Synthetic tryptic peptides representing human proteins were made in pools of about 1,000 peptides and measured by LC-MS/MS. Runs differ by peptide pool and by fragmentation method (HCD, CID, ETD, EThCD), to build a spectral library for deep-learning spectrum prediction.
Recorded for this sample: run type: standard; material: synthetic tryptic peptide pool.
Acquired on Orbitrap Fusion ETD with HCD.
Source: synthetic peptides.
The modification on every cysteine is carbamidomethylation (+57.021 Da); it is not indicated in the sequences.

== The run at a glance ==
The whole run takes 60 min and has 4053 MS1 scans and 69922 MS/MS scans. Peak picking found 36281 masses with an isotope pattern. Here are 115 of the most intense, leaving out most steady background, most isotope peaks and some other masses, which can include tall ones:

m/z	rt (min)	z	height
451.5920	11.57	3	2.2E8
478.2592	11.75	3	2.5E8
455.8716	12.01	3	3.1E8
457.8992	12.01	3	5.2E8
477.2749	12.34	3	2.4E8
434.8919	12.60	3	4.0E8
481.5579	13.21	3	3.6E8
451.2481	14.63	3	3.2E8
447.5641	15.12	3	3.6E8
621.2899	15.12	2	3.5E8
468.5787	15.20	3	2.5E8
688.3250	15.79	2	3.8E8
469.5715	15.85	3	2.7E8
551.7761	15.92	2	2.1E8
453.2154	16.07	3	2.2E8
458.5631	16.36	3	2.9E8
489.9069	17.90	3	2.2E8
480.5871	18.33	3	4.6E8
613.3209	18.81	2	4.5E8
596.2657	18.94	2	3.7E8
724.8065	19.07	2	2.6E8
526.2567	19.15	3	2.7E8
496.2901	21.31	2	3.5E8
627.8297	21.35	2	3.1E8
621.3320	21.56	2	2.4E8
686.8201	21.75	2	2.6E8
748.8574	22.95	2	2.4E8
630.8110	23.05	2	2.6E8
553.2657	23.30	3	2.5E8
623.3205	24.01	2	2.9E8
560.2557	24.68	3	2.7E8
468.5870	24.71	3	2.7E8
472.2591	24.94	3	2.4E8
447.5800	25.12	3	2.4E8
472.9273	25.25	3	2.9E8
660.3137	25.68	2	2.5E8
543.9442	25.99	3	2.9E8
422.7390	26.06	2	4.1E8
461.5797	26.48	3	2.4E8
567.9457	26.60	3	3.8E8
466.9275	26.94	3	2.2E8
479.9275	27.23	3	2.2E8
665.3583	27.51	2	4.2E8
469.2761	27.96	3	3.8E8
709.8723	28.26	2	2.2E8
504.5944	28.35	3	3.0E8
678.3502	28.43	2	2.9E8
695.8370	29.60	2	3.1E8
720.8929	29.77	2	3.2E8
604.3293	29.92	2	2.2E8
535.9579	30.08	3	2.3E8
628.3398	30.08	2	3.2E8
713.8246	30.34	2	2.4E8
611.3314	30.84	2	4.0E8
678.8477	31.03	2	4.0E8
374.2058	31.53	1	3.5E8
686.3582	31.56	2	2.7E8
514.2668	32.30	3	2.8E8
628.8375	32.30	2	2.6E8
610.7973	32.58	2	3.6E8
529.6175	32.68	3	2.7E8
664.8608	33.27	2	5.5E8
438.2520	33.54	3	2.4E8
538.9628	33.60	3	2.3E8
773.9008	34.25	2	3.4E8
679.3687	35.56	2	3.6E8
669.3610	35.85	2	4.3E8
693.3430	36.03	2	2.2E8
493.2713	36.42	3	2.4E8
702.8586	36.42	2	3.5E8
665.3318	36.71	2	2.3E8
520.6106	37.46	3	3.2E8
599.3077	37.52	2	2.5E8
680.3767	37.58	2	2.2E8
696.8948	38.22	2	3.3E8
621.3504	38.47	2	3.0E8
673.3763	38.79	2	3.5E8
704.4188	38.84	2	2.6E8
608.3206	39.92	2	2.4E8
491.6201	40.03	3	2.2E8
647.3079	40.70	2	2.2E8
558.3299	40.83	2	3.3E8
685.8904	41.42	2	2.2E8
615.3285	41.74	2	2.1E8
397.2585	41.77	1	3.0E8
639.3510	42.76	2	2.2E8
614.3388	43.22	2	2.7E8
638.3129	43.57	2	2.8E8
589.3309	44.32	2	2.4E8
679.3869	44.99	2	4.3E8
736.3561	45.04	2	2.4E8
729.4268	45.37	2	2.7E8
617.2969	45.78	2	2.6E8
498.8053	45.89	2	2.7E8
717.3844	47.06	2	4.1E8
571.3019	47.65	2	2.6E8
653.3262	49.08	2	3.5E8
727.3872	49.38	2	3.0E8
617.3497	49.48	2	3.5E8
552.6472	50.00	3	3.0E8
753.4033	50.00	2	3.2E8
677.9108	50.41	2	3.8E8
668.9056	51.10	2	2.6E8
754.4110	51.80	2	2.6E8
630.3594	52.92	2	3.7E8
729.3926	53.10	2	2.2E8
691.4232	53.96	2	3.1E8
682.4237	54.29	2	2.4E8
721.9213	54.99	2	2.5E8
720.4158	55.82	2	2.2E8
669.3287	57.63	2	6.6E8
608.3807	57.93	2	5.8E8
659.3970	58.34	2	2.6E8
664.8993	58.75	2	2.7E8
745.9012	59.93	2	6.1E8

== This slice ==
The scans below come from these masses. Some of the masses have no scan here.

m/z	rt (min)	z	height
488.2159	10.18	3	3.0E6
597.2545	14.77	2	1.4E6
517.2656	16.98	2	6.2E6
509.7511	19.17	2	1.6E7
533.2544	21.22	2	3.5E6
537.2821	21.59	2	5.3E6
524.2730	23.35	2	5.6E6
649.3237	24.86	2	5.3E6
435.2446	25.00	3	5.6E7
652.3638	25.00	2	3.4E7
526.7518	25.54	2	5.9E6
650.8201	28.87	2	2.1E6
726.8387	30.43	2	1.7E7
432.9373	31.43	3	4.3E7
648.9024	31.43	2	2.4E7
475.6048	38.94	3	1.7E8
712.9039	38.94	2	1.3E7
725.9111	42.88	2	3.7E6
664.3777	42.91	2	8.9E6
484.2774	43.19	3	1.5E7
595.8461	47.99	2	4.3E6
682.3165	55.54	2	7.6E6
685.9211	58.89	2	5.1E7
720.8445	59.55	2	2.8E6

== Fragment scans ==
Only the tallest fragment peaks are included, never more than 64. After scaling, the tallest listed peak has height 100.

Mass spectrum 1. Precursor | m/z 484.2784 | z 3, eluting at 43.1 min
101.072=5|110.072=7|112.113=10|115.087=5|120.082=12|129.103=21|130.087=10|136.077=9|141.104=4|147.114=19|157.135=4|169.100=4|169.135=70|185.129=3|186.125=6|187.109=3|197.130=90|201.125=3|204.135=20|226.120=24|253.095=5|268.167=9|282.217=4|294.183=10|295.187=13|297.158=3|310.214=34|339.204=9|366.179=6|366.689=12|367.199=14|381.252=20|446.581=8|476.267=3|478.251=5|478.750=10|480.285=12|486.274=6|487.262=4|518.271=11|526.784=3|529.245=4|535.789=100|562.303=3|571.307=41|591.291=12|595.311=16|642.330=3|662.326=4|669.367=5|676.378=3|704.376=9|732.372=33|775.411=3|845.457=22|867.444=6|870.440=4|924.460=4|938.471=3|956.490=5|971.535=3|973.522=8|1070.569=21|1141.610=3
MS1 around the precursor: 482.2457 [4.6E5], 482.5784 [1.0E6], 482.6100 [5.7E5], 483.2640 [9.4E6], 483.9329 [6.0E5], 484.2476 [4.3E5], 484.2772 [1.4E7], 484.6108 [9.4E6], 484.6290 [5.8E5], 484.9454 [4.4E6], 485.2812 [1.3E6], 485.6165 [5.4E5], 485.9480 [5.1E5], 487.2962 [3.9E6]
Best candidate: (+26)-LGLAPQIHDLYGK (moderate)
Ions assigned:
ion	m/z
imm. Q	101.07
imm. H	110.07
a1	112.11
y1-H2O	129.10
y1-NH3	130.09
imm. Y	136.08
int AP-CO	141.10
y1	147.11
int LA-CO	157.14
int AP	169.10
a2	169.14
int LA	185.13
y2-H2O	186.13
y2-NH3	187.11
b2	197.13
y2	204.14
int PQ	226.12
int HD	253.10
a3	282.22
int APQ	297.16
b3	310.21
int PQI	339.20
int IHD	366.18
y6 2+	366.69
y3	367.20
b4	381.25
int PQIH	476.27
y8-H2O 2+	478.25
y8-NH3 2+	478.75
y4	480.29
b9 2+	486.27
y8 2+	487.26
y9-H2O 2+	526.78
int HDLY	529.25
y9 2+	535.79
y10-H2O 2+	562.30
y10 2+	571.31
int PQIHD	591.29
y5	595.31
int PQIHDL	704.38
y6	732.37
y7	845.46
y8-NH3	956.49
b9	971.54
y8	973.52
y9	1070.57
y10	1141.61

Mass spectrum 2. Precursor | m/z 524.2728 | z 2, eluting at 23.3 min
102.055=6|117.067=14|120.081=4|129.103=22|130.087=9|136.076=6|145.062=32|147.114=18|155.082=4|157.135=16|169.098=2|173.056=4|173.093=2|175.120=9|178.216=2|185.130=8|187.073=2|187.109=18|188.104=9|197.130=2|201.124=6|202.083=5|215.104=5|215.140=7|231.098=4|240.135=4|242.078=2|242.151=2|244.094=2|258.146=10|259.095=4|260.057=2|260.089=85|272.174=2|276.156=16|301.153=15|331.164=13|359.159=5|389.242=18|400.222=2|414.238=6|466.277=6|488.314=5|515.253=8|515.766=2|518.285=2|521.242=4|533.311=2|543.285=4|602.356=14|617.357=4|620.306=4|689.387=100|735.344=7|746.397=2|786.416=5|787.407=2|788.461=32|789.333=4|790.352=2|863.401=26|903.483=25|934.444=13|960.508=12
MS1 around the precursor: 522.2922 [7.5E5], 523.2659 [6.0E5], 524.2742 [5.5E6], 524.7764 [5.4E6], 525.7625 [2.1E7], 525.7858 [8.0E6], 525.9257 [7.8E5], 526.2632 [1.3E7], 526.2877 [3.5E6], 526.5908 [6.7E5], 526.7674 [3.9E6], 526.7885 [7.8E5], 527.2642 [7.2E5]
Best candidate: SGDVSNVIEK (very strong)
Ions assigned:
ion	m/z
imm. E	102.06
a2	117.07
y1-H2O	129.10
y1-NH3	130.09
b2	145.06
y1	147.11
int VS-H2O	169.10
int GD	173.06
int VS	187.11
int SN	202.08
int DV	215.10
b3-H2O	242.08
y2-H2O	258.15
b3	260.09
y2	276.16
int VSN	301.15
a4	331.16
b4	359.16
y3	389.24
int VSNV	400.22
int SNVI	414.24
y4	488.31
y5	602.36
y6	689.39
y7	788.46
y8	903.48
y9	960.51

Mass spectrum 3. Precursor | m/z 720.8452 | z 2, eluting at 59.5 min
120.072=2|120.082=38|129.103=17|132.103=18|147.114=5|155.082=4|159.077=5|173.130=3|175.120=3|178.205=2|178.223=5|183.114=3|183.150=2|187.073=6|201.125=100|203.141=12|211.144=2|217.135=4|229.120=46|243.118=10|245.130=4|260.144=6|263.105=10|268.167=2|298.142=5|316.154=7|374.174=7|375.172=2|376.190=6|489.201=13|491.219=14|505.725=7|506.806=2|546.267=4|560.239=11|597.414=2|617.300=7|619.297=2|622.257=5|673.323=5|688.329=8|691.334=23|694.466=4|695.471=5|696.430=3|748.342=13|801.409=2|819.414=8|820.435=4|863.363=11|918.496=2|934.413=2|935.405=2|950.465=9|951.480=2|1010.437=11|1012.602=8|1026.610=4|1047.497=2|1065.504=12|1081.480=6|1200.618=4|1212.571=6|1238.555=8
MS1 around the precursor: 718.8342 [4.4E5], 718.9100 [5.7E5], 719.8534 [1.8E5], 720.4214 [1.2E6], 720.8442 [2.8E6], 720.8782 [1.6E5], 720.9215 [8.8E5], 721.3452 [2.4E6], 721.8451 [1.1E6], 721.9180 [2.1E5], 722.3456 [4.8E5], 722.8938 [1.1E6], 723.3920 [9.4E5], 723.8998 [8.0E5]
Best candidate: DLFDMKPFEDAL (very strong)
Ions assigned:
ion	m/z
imm. F	120.08
y1	132.10
int DA-CO	159.08
int DA	187.07
a2	201.13
y2	203.14
int PF-CO	217.14
b2	229.12
int PF	245.13
int MK	260.14
int FD	263.11
int PFE	374.17
int DMK	375.17
b3	376.19
int PFED	489.20
b4	491.22
int PFEDA	560.24
b5	622.26
y6-H2O	673.32
y6	691.33
y7-H2O	801.41
y8	950.47
y8 iso1	951.48
y9-H2O	1047.50
y9	1065.50
y10	1212.57
b10	1238.56

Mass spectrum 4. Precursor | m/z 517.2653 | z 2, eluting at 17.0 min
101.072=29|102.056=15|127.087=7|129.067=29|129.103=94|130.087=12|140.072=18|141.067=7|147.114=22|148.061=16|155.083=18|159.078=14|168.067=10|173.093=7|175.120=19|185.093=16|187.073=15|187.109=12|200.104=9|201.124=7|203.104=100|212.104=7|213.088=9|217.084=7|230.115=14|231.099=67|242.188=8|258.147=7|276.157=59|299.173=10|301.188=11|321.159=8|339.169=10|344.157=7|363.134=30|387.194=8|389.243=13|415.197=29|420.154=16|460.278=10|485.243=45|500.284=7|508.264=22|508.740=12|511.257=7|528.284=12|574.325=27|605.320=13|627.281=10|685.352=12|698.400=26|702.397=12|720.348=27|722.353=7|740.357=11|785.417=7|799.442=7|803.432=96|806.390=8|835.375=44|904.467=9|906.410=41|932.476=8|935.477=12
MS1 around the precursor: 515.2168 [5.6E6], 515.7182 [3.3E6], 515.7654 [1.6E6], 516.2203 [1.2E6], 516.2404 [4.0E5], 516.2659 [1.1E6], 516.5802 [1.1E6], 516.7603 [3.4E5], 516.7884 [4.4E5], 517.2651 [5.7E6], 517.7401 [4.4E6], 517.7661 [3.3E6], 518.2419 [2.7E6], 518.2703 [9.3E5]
Best candidate: TETQNALKE (very strong)
Ions assigned:
ion	m/z
imm. Q	101.07
imm. E	102.06
y1	148.06
a2	203.10
b2-H2O	213.09
b2	231.10
y2-H2O	258.15
y2	276.16
int NAL	299.17
int TQN	344.16
y3	389.24
int TQNA	415.20
y4	460.28
p-H2O 2+	508.26
y5	574.33
b6-H2O	627.28
y6-NH3	685.35
b7-H2O	740.36
y7-H2O	785.42
y7	803.43
y8	932.48

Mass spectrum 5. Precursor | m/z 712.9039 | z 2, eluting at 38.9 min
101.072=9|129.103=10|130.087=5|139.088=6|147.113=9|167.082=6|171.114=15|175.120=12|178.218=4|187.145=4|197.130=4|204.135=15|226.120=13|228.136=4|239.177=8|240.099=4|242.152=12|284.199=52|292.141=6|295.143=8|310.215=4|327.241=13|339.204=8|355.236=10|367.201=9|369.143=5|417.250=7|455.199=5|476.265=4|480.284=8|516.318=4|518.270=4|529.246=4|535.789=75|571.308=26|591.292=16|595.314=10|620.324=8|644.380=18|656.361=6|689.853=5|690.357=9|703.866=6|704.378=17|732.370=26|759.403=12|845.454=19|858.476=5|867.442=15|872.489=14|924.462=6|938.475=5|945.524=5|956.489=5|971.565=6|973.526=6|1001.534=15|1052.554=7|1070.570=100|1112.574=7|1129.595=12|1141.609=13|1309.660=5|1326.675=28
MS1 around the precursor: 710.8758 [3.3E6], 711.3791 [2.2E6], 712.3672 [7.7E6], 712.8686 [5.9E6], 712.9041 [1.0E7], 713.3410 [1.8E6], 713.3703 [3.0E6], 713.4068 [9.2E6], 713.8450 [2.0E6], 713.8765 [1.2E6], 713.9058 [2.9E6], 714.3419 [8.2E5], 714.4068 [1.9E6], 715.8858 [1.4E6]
Best candidate: LGLAPQIHDLYGK (very strong)
Ions assigned:
ion	m/z
imm. Q	101.07
y1-H2O	129.10
y1-NH3	130.09
y1	147.11
b2	171.11
y2	204.14
int PQ	226.12
int QI	242.15
b3	284.20
a4	327.24
int PQI	339.20
b4	355.24
y3	367.20
int PQIH	476.27
y4	480.28
int HDLY	529.25
y9 2+	535.79
y10 2+	571.31
int PQIHD	591.29
y5	595.31
y12 2+	656.36
int PQIHDL	704.38
y6	732.37
y7	845.45
b9	945.52
y8-NH3	956.49
y8	973.53
y9-H2O	1052.55
y9	1070.57
y10	1141.61

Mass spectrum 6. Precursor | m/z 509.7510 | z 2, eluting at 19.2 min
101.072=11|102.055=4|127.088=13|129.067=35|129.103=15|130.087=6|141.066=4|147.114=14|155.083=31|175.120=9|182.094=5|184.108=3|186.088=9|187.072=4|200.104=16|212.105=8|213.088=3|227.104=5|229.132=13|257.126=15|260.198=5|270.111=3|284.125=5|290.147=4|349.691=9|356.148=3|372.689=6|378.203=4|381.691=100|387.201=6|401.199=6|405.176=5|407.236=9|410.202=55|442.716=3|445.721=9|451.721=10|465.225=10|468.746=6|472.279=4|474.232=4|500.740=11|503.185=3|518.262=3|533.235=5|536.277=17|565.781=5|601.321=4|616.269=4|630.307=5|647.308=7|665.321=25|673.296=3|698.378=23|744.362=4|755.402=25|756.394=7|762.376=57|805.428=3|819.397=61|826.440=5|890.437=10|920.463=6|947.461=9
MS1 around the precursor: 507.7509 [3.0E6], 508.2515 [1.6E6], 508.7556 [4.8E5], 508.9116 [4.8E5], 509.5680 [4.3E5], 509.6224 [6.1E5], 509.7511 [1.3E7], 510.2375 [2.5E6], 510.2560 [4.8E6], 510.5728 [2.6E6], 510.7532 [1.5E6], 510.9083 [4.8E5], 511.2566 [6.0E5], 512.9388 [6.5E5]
Best candidate: AGAGPEEM(ox)LK (very strong)
Ions assigned:
ion	m/z
a2	101.07
imm. E	102.06
int GP-CO	127.09
b2	129.07
y1-H2O	129.10
y1-NH3	130.09
y1	147.11
int GP	155.08
b3-H2O	182.09
int GAG	186.09
b3	200.10
int PE	227.10
a4	229.13
b4	257.13
y2	260.20
int GPE	284.13
y6-CH4SO 2+	349.69
int PEE	356.15
y6-H2O 2+	372.69
y7-CH4SO 2+	378.20
y6 2+	381.69
y7-H2O 2+	401.20
y3	407.24
y7 2+	410.20
y8 2+	445.72
y4-CH4SO	472.28
y9 2+	474.23
p-H2O 2+	500.74
int PEEM(ox)	503.19
y4-H2O	518.26
y4	536.28
y5-CH4SO	601.32
int PEEM(ox)L	616.27
y5-H2O	647.31
y5	665.32
y6-CH4SO	698.38
y6-H2O	744.36
y7-CH4SO	755.40
y7-CH4SO iso1	756.39
y6	762.38
y7	819.40
y8-CH4SO	826.44
y8	890.44
y9	947.46

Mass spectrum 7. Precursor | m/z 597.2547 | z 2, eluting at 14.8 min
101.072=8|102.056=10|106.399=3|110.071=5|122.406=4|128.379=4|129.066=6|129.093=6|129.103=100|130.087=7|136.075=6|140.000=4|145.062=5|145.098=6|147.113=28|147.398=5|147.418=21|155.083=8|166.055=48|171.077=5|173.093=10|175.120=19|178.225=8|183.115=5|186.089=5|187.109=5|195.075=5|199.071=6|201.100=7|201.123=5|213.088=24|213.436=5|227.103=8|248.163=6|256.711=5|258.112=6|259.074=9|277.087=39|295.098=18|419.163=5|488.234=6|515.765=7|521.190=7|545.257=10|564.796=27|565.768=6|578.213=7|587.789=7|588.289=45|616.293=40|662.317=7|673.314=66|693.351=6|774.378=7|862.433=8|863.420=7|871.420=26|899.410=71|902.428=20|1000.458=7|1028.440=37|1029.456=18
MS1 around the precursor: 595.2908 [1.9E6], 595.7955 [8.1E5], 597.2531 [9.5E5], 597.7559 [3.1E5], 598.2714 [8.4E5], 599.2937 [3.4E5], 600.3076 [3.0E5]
Best candidate: MREAGAGPEEM(ox) (very strong)
Ions assigned:
ion	m/z
imm. E	102.06
y1	166.06
int GAG	186.09
int EAG	258.11
y2-H2O	277.09
y2	295.10
b4	488.23
y4	521.19
b5	545.26
y5	578.21
a6	588.29
b6	616.29
b7	673.31
a9	871.42
b9	899.41

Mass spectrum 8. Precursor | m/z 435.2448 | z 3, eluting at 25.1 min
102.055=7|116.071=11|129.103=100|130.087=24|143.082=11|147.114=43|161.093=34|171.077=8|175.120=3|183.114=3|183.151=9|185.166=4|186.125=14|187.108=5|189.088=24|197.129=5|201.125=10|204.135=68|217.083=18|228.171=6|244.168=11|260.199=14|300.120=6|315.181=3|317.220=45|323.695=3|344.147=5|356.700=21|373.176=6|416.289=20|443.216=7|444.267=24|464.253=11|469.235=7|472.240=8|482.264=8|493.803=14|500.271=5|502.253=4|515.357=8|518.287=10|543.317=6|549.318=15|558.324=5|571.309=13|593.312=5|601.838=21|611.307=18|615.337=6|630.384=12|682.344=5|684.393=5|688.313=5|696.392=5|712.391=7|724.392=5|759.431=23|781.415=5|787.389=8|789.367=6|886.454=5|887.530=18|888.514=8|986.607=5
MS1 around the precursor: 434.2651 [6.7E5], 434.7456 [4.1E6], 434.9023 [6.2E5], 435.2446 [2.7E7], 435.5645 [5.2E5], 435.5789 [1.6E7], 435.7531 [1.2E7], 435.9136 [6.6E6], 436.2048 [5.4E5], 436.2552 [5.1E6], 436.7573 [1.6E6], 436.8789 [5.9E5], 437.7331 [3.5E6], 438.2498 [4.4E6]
Best candidate: TSEVKEDVVLGK (very strong)
Ions assigned:
ion	m/z
imm. E	102.06
y1-H2O	129.10
y1-NH3	130.09
y1	147.11
a2	161.09
b2-H2O	171.08
y2-H2O	186.13
y2-NH3	187.11
b2	189.09
y2	204.14
int SE	217.08
int VK	228.17
b3-H2O	300.12
y3	317.22
int EDV	344.15
int KED	373.18
y4	416.29
int EDVV	443.22
y8 2+	444.27
int VKED	472.24
y9 2+	493.80
y5	515.36
y10-H2O 2+	549.32
y10 2+	558.32
y11 2+	601.84
y6	630.38
y7	759.43
b7	789.37
y8	887.53

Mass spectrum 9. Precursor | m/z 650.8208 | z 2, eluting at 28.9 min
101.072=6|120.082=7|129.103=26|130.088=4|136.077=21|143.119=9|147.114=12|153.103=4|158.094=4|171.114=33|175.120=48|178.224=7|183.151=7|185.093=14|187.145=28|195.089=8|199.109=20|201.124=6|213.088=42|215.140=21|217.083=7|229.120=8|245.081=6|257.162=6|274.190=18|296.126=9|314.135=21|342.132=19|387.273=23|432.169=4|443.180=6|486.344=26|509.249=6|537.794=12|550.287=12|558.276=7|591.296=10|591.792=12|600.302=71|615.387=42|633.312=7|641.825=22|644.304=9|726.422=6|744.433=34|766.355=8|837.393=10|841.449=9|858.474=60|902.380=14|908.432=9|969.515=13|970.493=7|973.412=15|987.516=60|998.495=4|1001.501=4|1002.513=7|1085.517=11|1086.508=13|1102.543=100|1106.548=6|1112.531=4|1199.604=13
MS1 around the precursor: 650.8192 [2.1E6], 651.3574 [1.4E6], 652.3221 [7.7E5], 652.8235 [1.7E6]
Best candidate: TPDENEEVIVR (strong)
Ions assigned:
ion	m/z
y1-NH3	158.09
a2	171.11
y1	175.12
int PD-CO	185.09
b2	199.11
int EV-CO	201.12
int PD	213.09
int DE-CO	217.08
int EV	229.12
int DE	245.08
y2-NH3	257.16
y2	274.19
b3-H2O	296.13
b3	314.14
int PDE	342.13
y3	387.27
b4	443.18
y4	486.34
y10-H2O 2+	591.30
y10-NH3 2+	591.79
y10 2+	600.30
y5	615.39
p-H2O 2+	641.83
y6-H2O	726.42
y6	744.43
y7-NH3	841.45
y7	858.47
y8-H2O	969.52
y8-NH3	970.49
y8	987.52
y9-NH3	1085.52
y9-NH3 iso1	1086.51
y9	1102.54
y10	1199.60

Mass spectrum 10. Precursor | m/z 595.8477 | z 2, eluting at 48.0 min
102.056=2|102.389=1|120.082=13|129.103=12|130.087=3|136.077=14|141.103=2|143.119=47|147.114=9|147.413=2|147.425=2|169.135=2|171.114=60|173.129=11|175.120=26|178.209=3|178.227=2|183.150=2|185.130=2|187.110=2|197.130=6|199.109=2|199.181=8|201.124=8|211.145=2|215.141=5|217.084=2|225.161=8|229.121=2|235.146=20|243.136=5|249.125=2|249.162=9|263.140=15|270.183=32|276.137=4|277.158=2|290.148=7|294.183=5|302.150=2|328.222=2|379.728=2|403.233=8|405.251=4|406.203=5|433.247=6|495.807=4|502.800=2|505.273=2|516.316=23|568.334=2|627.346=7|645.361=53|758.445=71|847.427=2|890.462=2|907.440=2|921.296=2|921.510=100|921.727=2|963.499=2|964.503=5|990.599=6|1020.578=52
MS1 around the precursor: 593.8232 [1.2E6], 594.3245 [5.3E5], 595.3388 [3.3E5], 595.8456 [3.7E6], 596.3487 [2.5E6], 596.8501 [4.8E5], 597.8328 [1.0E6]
Best candidate: AVVYIEILDR (very strong)
Ions assigned:
ion	m/z
imm. E	102.06
imm. Y	136.08
a2	143.12
b2	171.11
y1	175.12
int LD-CO	201.12
int IE-CO	215.14
int LD	229.12
int VY-CO	235.15
int IE	243.14
int YI-CO	249.16
int VY	263.14
b3	270.18
int YI	277.16
y2	290.15
y6 2+	379.73
y3	403.23
a4	405.25
int YIE	406.20
b4	433.25
int VYIE	505.27
y4	516.32
y5-H2O	627.35
y5	645.36
y6	758.45
y7	921.51
y8	1020.58

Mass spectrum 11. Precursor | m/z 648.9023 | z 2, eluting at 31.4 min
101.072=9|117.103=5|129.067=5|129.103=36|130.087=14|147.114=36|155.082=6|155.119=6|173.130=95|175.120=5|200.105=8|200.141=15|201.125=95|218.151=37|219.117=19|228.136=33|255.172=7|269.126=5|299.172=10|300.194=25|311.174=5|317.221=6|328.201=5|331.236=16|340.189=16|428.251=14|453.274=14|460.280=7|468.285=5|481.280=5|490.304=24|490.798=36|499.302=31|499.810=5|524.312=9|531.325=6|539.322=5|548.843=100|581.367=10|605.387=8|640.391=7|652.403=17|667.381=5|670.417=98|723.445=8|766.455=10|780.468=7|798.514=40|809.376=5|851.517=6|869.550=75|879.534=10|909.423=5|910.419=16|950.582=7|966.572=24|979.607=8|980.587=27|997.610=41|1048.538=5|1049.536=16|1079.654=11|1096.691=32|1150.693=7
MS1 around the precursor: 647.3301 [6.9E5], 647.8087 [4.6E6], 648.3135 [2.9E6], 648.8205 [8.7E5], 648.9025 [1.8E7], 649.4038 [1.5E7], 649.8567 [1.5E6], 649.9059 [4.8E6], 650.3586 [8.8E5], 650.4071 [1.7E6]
Best candidate: SIVQAKPLEIAK (very strong)
Ions assigned:
ion	m/z
imm. Q	101.07
y1-H2O	129.10
y1-NH3	130.09
y1	147.11
a2	173.13
int QA	200.11
y2-H2O	200.14
b2	201.13
y2	218.15
int VQ	228.14
int VQA	299.17
b3	300.19
int QAK	328.20
y3	331.24
int PLE	340.19
b4	428.25
int PLEI	453.27
y4	460.28
int KPLE	468.29
b5-H2O	481.28
y9-H2O 2+	490.30
y9-NH3 2+	490.80
int PLEIA	524.31
b10-H2O 2+	531.33
y10 2+	548.84
y11 2+	605.39
p-NH3 2+	640.39
y6-H2O	652.40
y6	670.42
y7	798.51
y8	869.55
b9	966.57
y9-H2O	979.61
y9-NH3	980.59
y9	997.61
b10	1079.65
y10	1096.69
b11	1150.69

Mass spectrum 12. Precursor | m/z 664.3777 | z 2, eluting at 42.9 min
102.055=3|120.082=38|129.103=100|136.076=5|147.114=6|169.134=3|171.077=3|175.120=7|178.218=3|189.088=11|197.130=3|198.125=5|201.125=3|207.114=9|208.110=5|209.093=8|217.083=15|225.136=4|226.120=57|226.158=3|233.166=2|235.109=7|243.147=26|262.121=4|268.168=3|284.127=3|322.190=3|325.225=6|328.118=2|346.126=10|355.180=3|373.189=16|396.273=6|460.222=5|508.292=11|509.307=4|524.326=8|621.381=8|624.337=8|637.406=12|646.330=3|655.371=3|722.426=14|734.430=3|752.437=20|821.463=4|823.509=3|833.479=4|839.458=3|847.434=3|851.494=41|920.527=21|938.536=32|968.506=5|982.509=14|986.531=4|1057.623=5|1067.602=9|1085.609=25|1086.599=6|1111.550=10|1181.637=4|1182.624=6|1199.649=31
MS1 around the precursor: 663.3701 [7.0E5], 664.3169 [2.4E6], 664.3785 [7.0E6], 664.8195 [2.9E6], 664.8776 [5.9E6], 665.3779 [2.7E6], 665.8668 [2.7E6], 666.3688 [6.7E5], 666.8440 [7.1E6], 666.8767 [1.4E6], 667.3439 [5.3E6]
Best candidate: no reliable match

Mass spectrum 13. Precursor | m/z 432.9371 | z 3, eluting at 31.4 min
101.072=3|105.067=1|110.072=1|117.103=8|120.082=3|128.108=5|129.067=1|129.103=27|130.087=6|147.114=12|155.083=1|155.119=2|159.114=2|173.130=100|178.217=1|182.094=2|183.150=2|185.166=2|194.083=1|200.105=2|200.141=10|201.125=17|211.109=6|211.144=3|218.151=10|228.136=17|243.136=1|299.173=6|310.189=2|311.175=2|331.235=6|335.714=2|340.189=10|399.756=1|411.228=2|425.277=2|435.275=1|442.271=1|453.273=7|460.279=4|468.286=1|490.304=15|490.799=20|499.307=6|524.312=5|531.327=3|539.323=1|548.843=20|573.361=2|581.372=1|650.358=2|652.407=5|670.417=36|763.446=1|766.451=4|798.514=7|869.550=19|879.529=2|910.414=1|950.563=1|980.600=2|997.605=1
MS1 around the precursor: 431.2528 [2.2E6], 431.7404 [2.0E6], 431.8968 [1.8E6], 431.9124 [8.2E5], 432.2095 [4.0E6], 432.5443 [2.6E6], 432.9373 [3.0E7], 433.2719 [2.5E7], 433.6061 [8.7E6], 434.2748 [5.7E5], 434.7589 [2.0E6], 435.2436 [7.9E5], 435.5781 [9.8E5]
Same neutral mass as scan 11, at another charge and at about the same time. Shared peaks include scan 11's y2, y3, y4, y6, y7, y8, y9 and y10 2+.
Best candidate: SIVQAKPLEIAK (very strong)
Ions assigned:
ion	m/z
imm. Q	101.07
y1-H2O	129.10
y1-NH3	130.09
y1	147.11
a2	173.13
int PL-CO	183.15
int QA	200.11
y2-H2O	200.14
b2	201.13
int PL	211.14
y2	218.15
int VQ	228.14
int LE	243.14
int VQA	299.17
y3	331.24
y6 2+	335.71
int PLE	340.19
y7 2+	399.76
b4-NH3	411.23
y8 2+	435.28
y4-H2O	442.27
int PLEI	453.27
y4	460.28
int KPLE	468.29
y9-H2O 2+	490.30
y9-NH3 2+	490.80
int PLEIA	524.31
b10-H2O 2+	531.33
y10 2+	548.84
y5	573.36
y6-H2O	652.41
y6	670.42
y7	798.51
y8	869.55
y9	997.61

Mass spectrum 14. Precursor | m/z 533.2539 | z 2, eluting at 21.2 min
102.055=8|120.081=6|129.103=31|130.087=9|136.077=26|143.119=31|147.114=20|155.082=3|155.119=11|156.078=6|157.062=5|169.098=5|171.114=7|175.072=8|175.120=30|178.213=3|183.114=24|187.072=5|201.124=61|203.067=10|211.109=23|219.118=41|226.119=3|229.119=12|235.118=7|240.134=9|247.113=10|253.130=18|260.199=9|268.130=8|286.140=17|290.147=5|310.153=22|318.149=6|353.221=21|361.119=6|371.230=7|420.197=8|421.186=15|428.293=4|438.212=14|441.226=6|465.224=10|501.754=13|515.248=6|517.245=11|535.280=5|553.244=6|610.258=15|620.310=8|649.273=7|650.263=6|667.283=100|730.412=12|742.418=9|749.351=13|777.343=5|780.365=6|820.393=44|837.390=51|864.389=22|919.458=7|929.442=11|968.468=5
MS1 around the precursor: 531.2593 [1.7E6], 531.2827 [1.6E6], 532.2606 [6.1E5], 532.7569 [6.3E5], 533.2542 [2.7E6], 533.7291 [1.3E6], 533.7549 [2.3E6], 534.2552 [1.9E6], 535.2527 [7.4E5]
Best candidate: EVGIGGDQGPH (very strong)
Ions assigned:
ion	m/z
a1	102.06
int GI-CO	143.12
int GP	155.08
y1	156.08
int GI	171.11
a2	201.12
b2-H2O	211.11
b2	229.12
y2-H2O	235.12
y2	253.13
b3-H2O	268.13
b3	286.14
y3	310.15
y4-H2O	420.20
y4-NH3	421.19
y4	438.21
y5	553.24
y6	610.26
y7-H2O	649.27
y7-NH3	650.26
y7	667.28
y8	780.37
y9	837.39

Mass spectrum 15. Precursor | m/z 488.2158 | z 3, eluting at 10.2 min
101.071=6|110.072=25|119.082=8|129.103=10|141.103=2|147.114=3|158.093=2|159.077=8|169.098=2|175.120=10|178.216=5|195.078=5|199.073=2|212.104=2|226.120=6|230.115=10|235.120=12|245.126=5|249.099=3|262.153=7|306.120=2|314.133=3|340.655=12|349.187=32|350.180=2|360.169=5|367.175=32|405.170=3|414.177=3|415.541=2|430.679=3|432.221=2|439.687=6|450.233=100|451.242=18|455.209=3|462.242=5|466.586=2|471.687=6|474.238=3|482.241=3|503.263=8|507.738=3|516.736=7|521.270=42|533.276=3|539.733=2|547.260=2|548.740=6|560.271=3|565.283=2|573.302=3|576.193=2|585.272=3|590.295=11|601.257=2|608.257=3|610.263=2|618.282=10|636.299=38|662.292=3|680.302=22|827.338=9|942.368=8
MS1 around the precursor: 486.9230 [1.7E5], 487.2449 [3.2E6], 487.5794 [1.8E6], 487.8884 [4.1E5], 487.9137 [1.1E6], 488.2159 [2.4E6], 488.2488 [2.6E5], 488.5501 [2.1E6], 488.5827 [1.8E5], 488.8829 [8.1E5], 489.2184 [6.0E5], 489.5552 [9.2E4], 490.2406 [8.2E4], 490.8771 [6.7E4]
Best candidate: TQHPTDM(ox)N(deam)ATSSR (very strong)
Ions assigned:
ion	m/z
imm. Q	101.07
imm. H	110.07
y1-NH3	158.09
y1	175.12
b2-H2O	212.10
b2	230.12
int HP	235.12
y2-NH3	245.13
y2	262.15
int PTD	314.13
b6 2+	340.66
y3	349.19
b3	367.18
b7-H2O 2+	405.17
b7 2+	414.18
y4-H2O	432.22
y4	450.23
y4 iso1	451.24
b8 2+	471.69
y5-H2O	503.26
y10-CH4SO 2+	516.74
y5	521.27
y10-H2O 2+	539.73
b5-H2O	547.26
y10 2+	548.74
b5	565.28
int PTDM(ox)N(deam)	576.19
y11-H2O 2+	608.26
y6-H2O	618.28
y6	636.30
b6-H2O	662.29
b6	680.30
b7	827.34
b8	942.37

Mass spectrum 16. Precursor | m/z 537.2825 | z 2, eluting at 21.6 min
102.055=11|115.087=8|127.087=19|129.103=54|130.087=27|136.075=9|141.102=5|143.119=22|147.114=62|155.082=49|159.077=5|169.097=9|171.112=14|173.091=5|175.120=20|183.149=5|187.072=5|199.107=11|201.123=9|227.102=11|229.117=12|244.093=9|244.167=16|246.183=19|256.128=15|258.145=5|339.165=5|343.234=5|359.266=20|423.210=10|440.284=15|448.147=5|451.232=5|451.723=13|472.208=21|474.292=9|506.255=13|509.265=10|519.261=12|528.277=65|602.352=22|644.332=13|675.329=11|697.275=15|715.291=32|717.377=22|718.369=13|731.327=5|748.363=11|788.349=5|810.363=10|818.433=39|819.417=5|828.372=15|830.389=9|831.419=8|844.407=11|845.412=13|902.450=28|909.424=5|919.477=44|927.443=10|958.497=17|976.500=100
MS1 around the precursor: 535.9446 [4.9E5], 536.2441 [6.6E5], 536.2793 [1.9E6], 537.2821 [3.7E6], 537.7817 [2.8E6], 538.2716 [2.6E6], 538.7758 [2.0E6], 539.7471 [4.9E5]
Best candidate: PGTTDQDLVK (very strong)
Ions assigned:
ion	m/z
a2	127.09
y1-H2O	129.10
y1-NH3	130.09
y1	147.11
b2	155.08
int GT	159.08
int DL-CO	201.12
int DL	229.12
int DQ	244.09
y2	246.18
b3	256.13
b4-H2O	339.17
y3	359.27
y8-H2O 2+	451.23
y8-NH3 2+	451.72
b5	472.21
y4	474.29
p-H2O 2+	528.28
y5	602.35
b7-H2O	697.28
b7	715.29
y6	717.38
y6 iso1	718.37
b8-H2O	810.36
y7	818.43
b8	828.37
y8-NH3	902.45
b9-H2O	909.42
y8	919.48
b9	927.44
y9-H2O	958.50
y9	976.50

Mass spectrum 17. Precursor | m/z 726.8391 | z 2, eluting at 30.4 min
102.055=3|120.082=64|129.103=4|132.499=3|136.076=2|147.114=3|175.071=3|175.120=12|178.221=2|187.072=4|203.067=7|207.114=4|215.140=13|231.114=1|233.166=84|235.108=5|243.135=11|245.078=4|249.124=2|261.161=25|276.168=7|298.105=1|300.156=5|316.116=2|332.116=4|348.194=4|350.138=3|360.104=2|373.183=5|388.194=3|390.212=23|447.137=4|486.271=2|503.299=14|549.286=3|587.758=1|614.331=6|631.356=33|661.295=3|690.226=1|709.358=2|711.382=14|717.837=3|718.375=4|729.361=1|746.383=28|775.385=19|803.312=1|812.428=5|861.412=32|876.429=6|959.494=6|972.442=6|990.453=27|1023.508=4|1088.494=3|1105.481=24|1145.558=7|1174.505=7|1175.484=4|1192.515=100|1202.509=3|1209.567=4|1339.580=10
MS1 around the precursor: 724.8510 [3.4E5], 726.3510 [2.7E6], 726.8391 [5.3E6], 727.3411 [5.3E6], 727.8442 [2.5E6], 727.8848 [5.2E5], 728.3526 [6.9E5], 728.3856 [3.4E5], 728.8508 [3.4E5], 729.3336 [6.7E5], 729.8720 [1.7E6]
Best candidate: LFSDEDDRQINT (strong) / LFSDEDDQRINT (very weak)
The order of two neighbouring residues is in doubt.
Ions assigned under the best match:
ion	m/z
y1-H2O	102.06
imm. F	120.08
int SD-CO	175.07
int SD	203.07
int FS-CO	207.11
a2	233.17
int FS	235.11
int DE	245.08
b2	261.16
int SDE	332.12
b3	348.19
int FSD	350.14
int DED	360.10
int SDED	447.14
y10-H2O 2+	587.76
y5-NH3	614.33
y5	631.36
y11-H2O 2+	661.30
p-H2O 2+	717.84
y6-NH3	729.36
y6	746.38
y7	861.41
y8-H2O	972.44
y8	990.45
y9	1105.48
y10-H2O	1174.51
y10-NH3	1175.48
y10	1192.52
y11	1339.58

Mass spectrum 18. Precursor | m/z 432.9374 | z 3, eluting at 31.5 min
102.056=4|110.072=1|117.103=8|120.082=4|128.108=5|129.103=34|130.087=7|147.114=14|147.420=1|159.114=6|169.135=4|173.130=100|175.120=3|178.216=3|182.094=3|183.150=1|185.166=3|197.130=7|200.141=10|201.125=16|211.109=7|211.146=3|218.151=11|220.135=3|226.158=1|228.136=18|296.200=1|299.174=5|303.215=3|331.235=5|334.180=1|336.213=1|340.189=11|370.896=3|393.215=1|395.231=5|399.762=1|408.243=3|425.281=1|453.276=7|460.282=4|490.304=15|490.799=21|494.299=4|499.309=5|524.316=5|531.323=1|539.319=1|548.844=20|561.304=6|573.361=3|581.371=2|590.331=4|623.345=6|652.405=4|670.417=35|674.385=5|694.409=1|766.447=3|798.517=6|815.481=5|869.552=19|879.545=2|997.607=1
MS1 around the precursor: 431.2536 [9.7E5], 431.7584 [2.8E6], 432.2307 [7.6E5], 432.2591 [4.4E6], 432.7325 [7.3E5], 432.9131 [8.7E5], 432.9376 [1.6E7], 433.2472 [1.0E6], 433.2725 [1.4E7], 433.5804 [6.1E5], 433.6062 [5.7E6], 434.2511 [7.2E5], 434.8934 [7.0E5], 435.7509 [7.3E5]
Same neutral mass as scan 11, at another charge and at about the same time. Shared peaks include scan 11's y2, y3, y4, y6, y7, y8, y9 and y10 2+.
Best candidate: SIVQAKPLEIAK (very strong)
Ions assigned:
ion	m/z
imm. E	102.06
y1-H2O	129.10
y1-NH3	130.09
y1	147.11
a2	173.13
int PL-CO	183.15
y2-H2O	200.14
b2	201.13
int PL	211.15
y2	218.15
int KP	226.16
int VQ	228.14
int VQA	299.17
y3	331.24
int PLE	340.19
y7 2+	399.76
int PLEI	453.28
y4	460.28
y9-H2O 2+	490.30
y9-NH3 2+	490.80
y9 2+	499.31
int PLEIA	524.32
b10-H2O 2+	531.32
y10 2+	548.84
y5	573.36
y6-H2O	652.41
y6	670.42
y7	798.52
y8	869.55
y9	997.61

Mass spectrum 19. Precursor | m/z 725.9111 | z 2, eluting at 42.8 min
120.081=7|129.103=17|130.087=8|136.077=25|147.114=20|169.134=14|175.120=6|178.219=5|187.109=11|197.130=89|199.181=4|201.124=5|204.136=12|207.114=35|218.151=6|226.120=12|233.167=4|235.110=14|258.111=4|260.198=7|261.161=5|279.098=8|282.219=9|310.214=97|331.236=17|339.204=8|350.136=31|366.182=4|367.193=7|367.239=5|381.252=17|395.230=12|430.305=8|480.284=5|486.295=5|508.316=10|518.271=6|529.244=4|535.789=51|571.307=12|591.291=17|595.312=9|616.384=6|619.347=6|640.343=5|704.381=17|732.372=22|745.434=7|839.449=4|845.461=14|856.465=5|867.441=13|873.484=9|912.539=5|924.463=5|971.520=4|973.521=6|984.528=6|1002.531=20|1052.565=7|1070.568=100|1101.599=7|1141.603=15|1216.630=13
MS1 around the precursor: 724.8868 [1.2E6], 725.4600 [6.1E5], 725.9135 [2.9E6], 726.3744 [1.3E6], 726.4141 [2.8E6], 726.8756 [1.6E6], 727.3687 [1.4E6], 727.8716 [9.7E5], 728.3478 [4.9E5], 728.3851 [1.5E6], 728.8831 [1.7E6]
Compared with scan 5, the neutral mass is about 26.01 Da heavier. The peaks in common include scan 5's y5, y6, y7, y8, y9, y9 2+, y10 and y10 2+. Moved by the same mass: that scan's b2 to 197.13, b3 to 310.21, b4 to 381.25.
Best candidate: (+26)-LGLAPQIHDLYGK (strong)
Ions assigned:
ion	m/z
y1-H2O	129.10
y1-NH3	130.09
imm. Y	136.08
y1	147.11
a2	169.13
y2-NH3	187.11
b2	197.13
y2	204.14
int PQ	226.12
a3	282.22
b3	310.21
int PQI	339.20
int IHD	366.18
b4	381.25
y4	480.28
int HDLY	529.24
y9 2+	535.79
y10 2+	571.31
int PQIHD	591.29
y5	595.31
int PQIHDL	704.38
y6	732.37
y7	845.46
y8	973.52
y9-H2O	1052.57
y9	1070.57
y10	1141.60

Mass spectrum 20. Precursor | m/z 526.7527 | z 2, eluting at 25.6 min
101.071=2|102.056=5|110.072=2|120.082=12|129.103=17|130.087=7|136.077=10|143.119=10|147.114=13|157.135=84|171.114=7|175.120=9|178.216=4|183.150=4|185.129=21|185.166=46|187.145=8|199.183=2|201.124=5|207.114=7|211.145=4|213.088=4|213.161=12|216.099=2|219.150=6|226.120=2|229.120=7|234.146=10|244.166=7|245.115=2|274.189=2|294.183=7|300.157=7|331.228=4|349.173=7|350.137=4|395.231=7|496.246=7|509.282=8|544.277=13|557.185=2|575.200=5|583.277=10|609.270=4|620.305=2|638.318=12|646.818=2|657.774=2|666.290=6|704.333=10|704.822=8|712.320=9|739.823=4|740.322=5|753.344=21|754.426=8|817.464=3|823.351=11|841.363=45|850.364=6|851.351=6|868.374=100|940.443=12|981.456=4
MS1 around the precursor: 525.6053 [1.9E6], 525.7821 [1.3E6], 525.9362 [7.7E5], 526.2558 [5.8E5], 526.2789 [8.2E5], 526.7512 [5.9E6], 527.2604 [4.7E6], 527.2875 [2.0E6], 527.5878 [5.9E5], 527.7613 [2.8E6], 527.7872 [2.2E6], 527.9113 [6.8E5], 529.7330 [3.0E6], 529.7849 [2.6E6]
Best candidate: ALDDENTFK (very strong)
Ions assigned:
ion	m/z
imm. E	102.06
imm. F	120.08
y1-H2O	129.10
y1-NH3	130.09
y1	147.11
a2	157.14
b2	185.13
int LD-CO	201.12
int NT	216.10
int LD	229.12
y2	294.18
b3	300.16
y3	395.23
y5-H2O	620.31
y5	638.32
y6	753.34
y7-H2O	850.36
y7-NH3	851.35
y7	868.37
y8	981.46

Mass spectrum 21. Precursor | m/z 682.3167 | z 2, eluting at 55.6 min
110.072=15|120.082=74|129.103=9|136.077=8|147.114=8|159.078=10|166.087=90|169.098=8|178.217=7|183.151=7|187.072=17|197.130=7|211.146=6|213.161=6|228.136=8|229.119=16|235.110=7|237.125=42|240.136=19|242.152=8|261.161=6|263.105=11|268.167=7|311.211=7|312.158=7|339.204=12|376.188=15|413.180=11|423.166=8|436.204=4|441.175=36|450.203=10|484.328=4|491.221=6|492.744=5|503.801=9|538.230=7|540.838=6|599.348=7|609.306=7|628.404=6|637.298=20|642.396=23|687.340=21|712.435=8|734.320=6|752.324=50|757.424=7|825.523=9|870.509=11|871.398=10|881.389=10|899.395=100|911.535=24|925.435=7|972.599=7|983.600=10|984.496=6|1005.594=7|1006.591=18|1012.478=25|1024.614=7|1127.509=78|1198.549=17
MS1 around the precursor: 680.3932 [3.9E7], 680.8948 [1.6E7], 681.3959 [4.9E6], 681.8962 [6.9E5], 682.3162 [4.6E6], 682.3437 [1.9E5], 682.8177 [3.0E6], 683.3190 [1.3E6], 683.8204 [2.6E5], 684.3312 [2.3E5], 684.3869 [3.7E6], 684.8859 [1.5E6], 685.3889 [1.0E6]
Best candidate: DSTHPVDFLDAF (very strong)
Ions assigned:
ion	m/z
imm. H	110.07
imm. F	120.08
int DA-CO	159.08
y1	166.09
int DA	187.07
int PV	197.13
int LD	229.12
int DF-CO	235.11
y2	237.13
int FL	261.16
int DF	263.11
int PVD	312.16
int DFL	376.19
a4	413.18
b4-H2O	423.17
b4	441.18
b8 2+	450.20
int DFLD	491.22
b5	538.23
a6	609.31
b6	637.30
int PVDFLD	687.34
b7-H2O	734.32
b7	752.32
a8	871.40
b8-H2O	881.39
b8	899.40
a9	984.50
b9	1012.48
b10	1127.51
b11	1198.55

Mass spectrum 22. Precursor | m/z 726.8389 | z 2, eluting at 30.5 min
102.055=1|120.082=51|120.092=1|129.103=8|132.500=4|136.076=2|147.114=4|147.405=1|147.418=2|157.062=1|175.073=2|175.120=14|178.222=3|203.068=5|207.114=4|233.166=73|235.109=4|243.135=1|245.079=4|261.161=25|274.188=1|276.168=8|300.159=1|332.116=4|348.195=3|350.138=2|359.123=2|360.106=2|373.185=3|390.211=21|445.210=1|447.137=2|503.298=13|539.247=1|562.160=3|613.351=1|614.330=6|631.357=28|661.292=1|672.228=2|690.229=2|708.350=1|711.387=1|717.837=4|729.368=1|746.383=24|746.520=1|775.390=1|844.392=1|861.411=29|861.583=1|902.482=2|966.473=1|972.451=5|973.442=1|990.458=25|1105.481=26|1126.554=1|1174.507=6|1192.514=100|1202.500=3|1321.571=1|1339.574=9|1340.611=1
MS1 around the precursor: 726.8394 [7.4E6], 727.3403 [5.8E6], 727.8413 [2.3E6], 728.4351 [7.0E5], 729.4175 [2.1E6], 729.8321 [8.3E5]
Same precursor as scan 17 and at about the same time. Recurring here: scan 17's b3, y5, y6, y7, y8, y9, y10 and y11.
Best candidate: LFSDEDDRQINT (strong)
Ions assigned:
ion	m/z
y1-H2O	102.06
imm. F	120.08
int SD-CO	175.07
int SD	203.07
int FS-CO	207.11
a2	233.17
int FS	235.11
int DE	245.08
b2	261.16
int SDE	332.12
b3	348.20
int FSD	350.14
int DED	360.11
b4-H2O	445.21
int SDED	447.14
y5-H2O	613.35
y5-NH3	614.33
y5	631.36
y11-H2O 2+	661.29
p-H2O 2+	717.84
y6	746.38
y7-NH3	844.39
y7	861.41
y8-H2O	972.45
y8-H2O iso1	973.44
y8	990.46
y9	1105.48
y10-H2O	1174.51
y10	1192.51
y11-H2O	1321.57
y11	1339.57

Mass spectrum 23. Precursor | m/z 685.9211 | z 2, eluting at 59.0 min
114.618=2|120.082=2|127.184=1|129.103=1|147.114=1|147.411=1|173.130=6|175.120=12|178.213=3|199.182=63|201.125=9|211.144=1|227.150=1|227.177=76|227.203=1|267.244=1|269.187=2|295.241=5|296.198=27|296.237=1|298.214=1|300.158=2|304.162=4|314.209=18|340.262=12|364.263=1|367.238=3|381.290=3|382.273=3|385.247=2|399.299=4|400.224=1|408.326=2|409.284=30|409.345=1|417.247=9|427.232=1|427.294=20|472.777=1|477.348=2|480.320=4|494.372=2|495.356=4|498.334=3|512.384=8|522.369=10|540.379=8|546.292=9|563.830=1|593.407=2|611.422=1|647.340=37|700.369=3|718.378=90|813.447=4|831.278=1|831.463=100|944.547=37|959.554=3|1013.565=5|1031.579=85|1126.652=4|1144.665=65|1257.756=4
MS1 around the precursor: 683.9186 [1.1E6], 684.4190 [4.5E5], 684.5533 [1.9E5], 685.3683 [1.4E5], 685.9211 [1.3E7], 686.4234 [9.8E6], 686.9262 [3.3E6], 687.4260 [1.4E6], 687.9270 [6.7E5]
Best candidate: LLLSLLATEIER (very strong)
Ions assigned:
ion	m/z
int LS-CO	173.13
y1	175.12
a2	199.18
int LS	201.13
b2	227.18
int LLS-H2O	296.20
int LLA	298.21
y2	304.16
int LLS	314.21
b3	340.26
int SLLA	385.25
a4	399.30
y3-NH3	400.22
b4-H2O	409.28
y3	417.25
b4	427.29
y8 2+	472.78
a5	512.38
b5-H2O	522.37
b5	540.38
y4	546.29
y10-H2O 2+	563.83
y5	647.34
y6-H2O	700.37
y6	718.38
y7-H2O	813.45
y7	831.46
y8	944.55
y9-H2O	1013.57
y9	1031.58
y10-H2O	1126.65
y10	1144.67
y11	1257.76

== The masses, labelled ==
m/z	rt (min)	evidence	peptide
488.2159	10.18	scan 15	TQHPTDM(ox)N(deam)ATSSR
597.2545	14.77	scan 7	MREAGAGPEEM(ox)
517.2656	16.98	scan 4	TETQNALKE
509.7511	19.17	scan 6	AGAGPEEM(ox)LK
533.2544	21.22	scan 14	EVGIGGDQGPH
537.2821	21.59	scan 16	PGTTDQDLVK
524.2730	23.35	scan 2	SGDVSNVIEK
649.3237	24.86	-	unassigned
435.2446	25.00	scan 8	TSEVKEDVVLGK
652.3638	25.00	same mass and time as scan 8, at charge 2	TSEVKEDVVLGK
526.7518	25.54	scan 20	ALDDENTFK
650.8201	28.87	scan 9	TPDENEEVIVR
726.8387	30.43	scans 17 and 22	LFSDEDDRQINT
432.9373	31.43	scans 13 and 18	SIVQAKPLEIAK
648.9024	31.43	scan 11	SIVQAKPLEIAK
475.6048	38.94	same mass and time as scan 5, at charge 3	LGLAPQIHDLYGK
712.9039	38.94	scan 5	LGLAPQIHDLYGK
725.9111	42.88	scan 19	(+26)-LGLAPQIHDLYGK
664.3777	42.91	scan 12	unassigned
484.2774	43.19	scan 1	(+26)-LGLAPQIHDLYGK (uncertain)
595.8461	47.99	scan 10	AVVYIEILDR
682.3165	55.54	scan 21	DSTHPVDFLDAF
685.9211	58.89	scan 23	LLLSLLATEIER
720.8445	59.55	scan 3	DLFDMKPFEDAL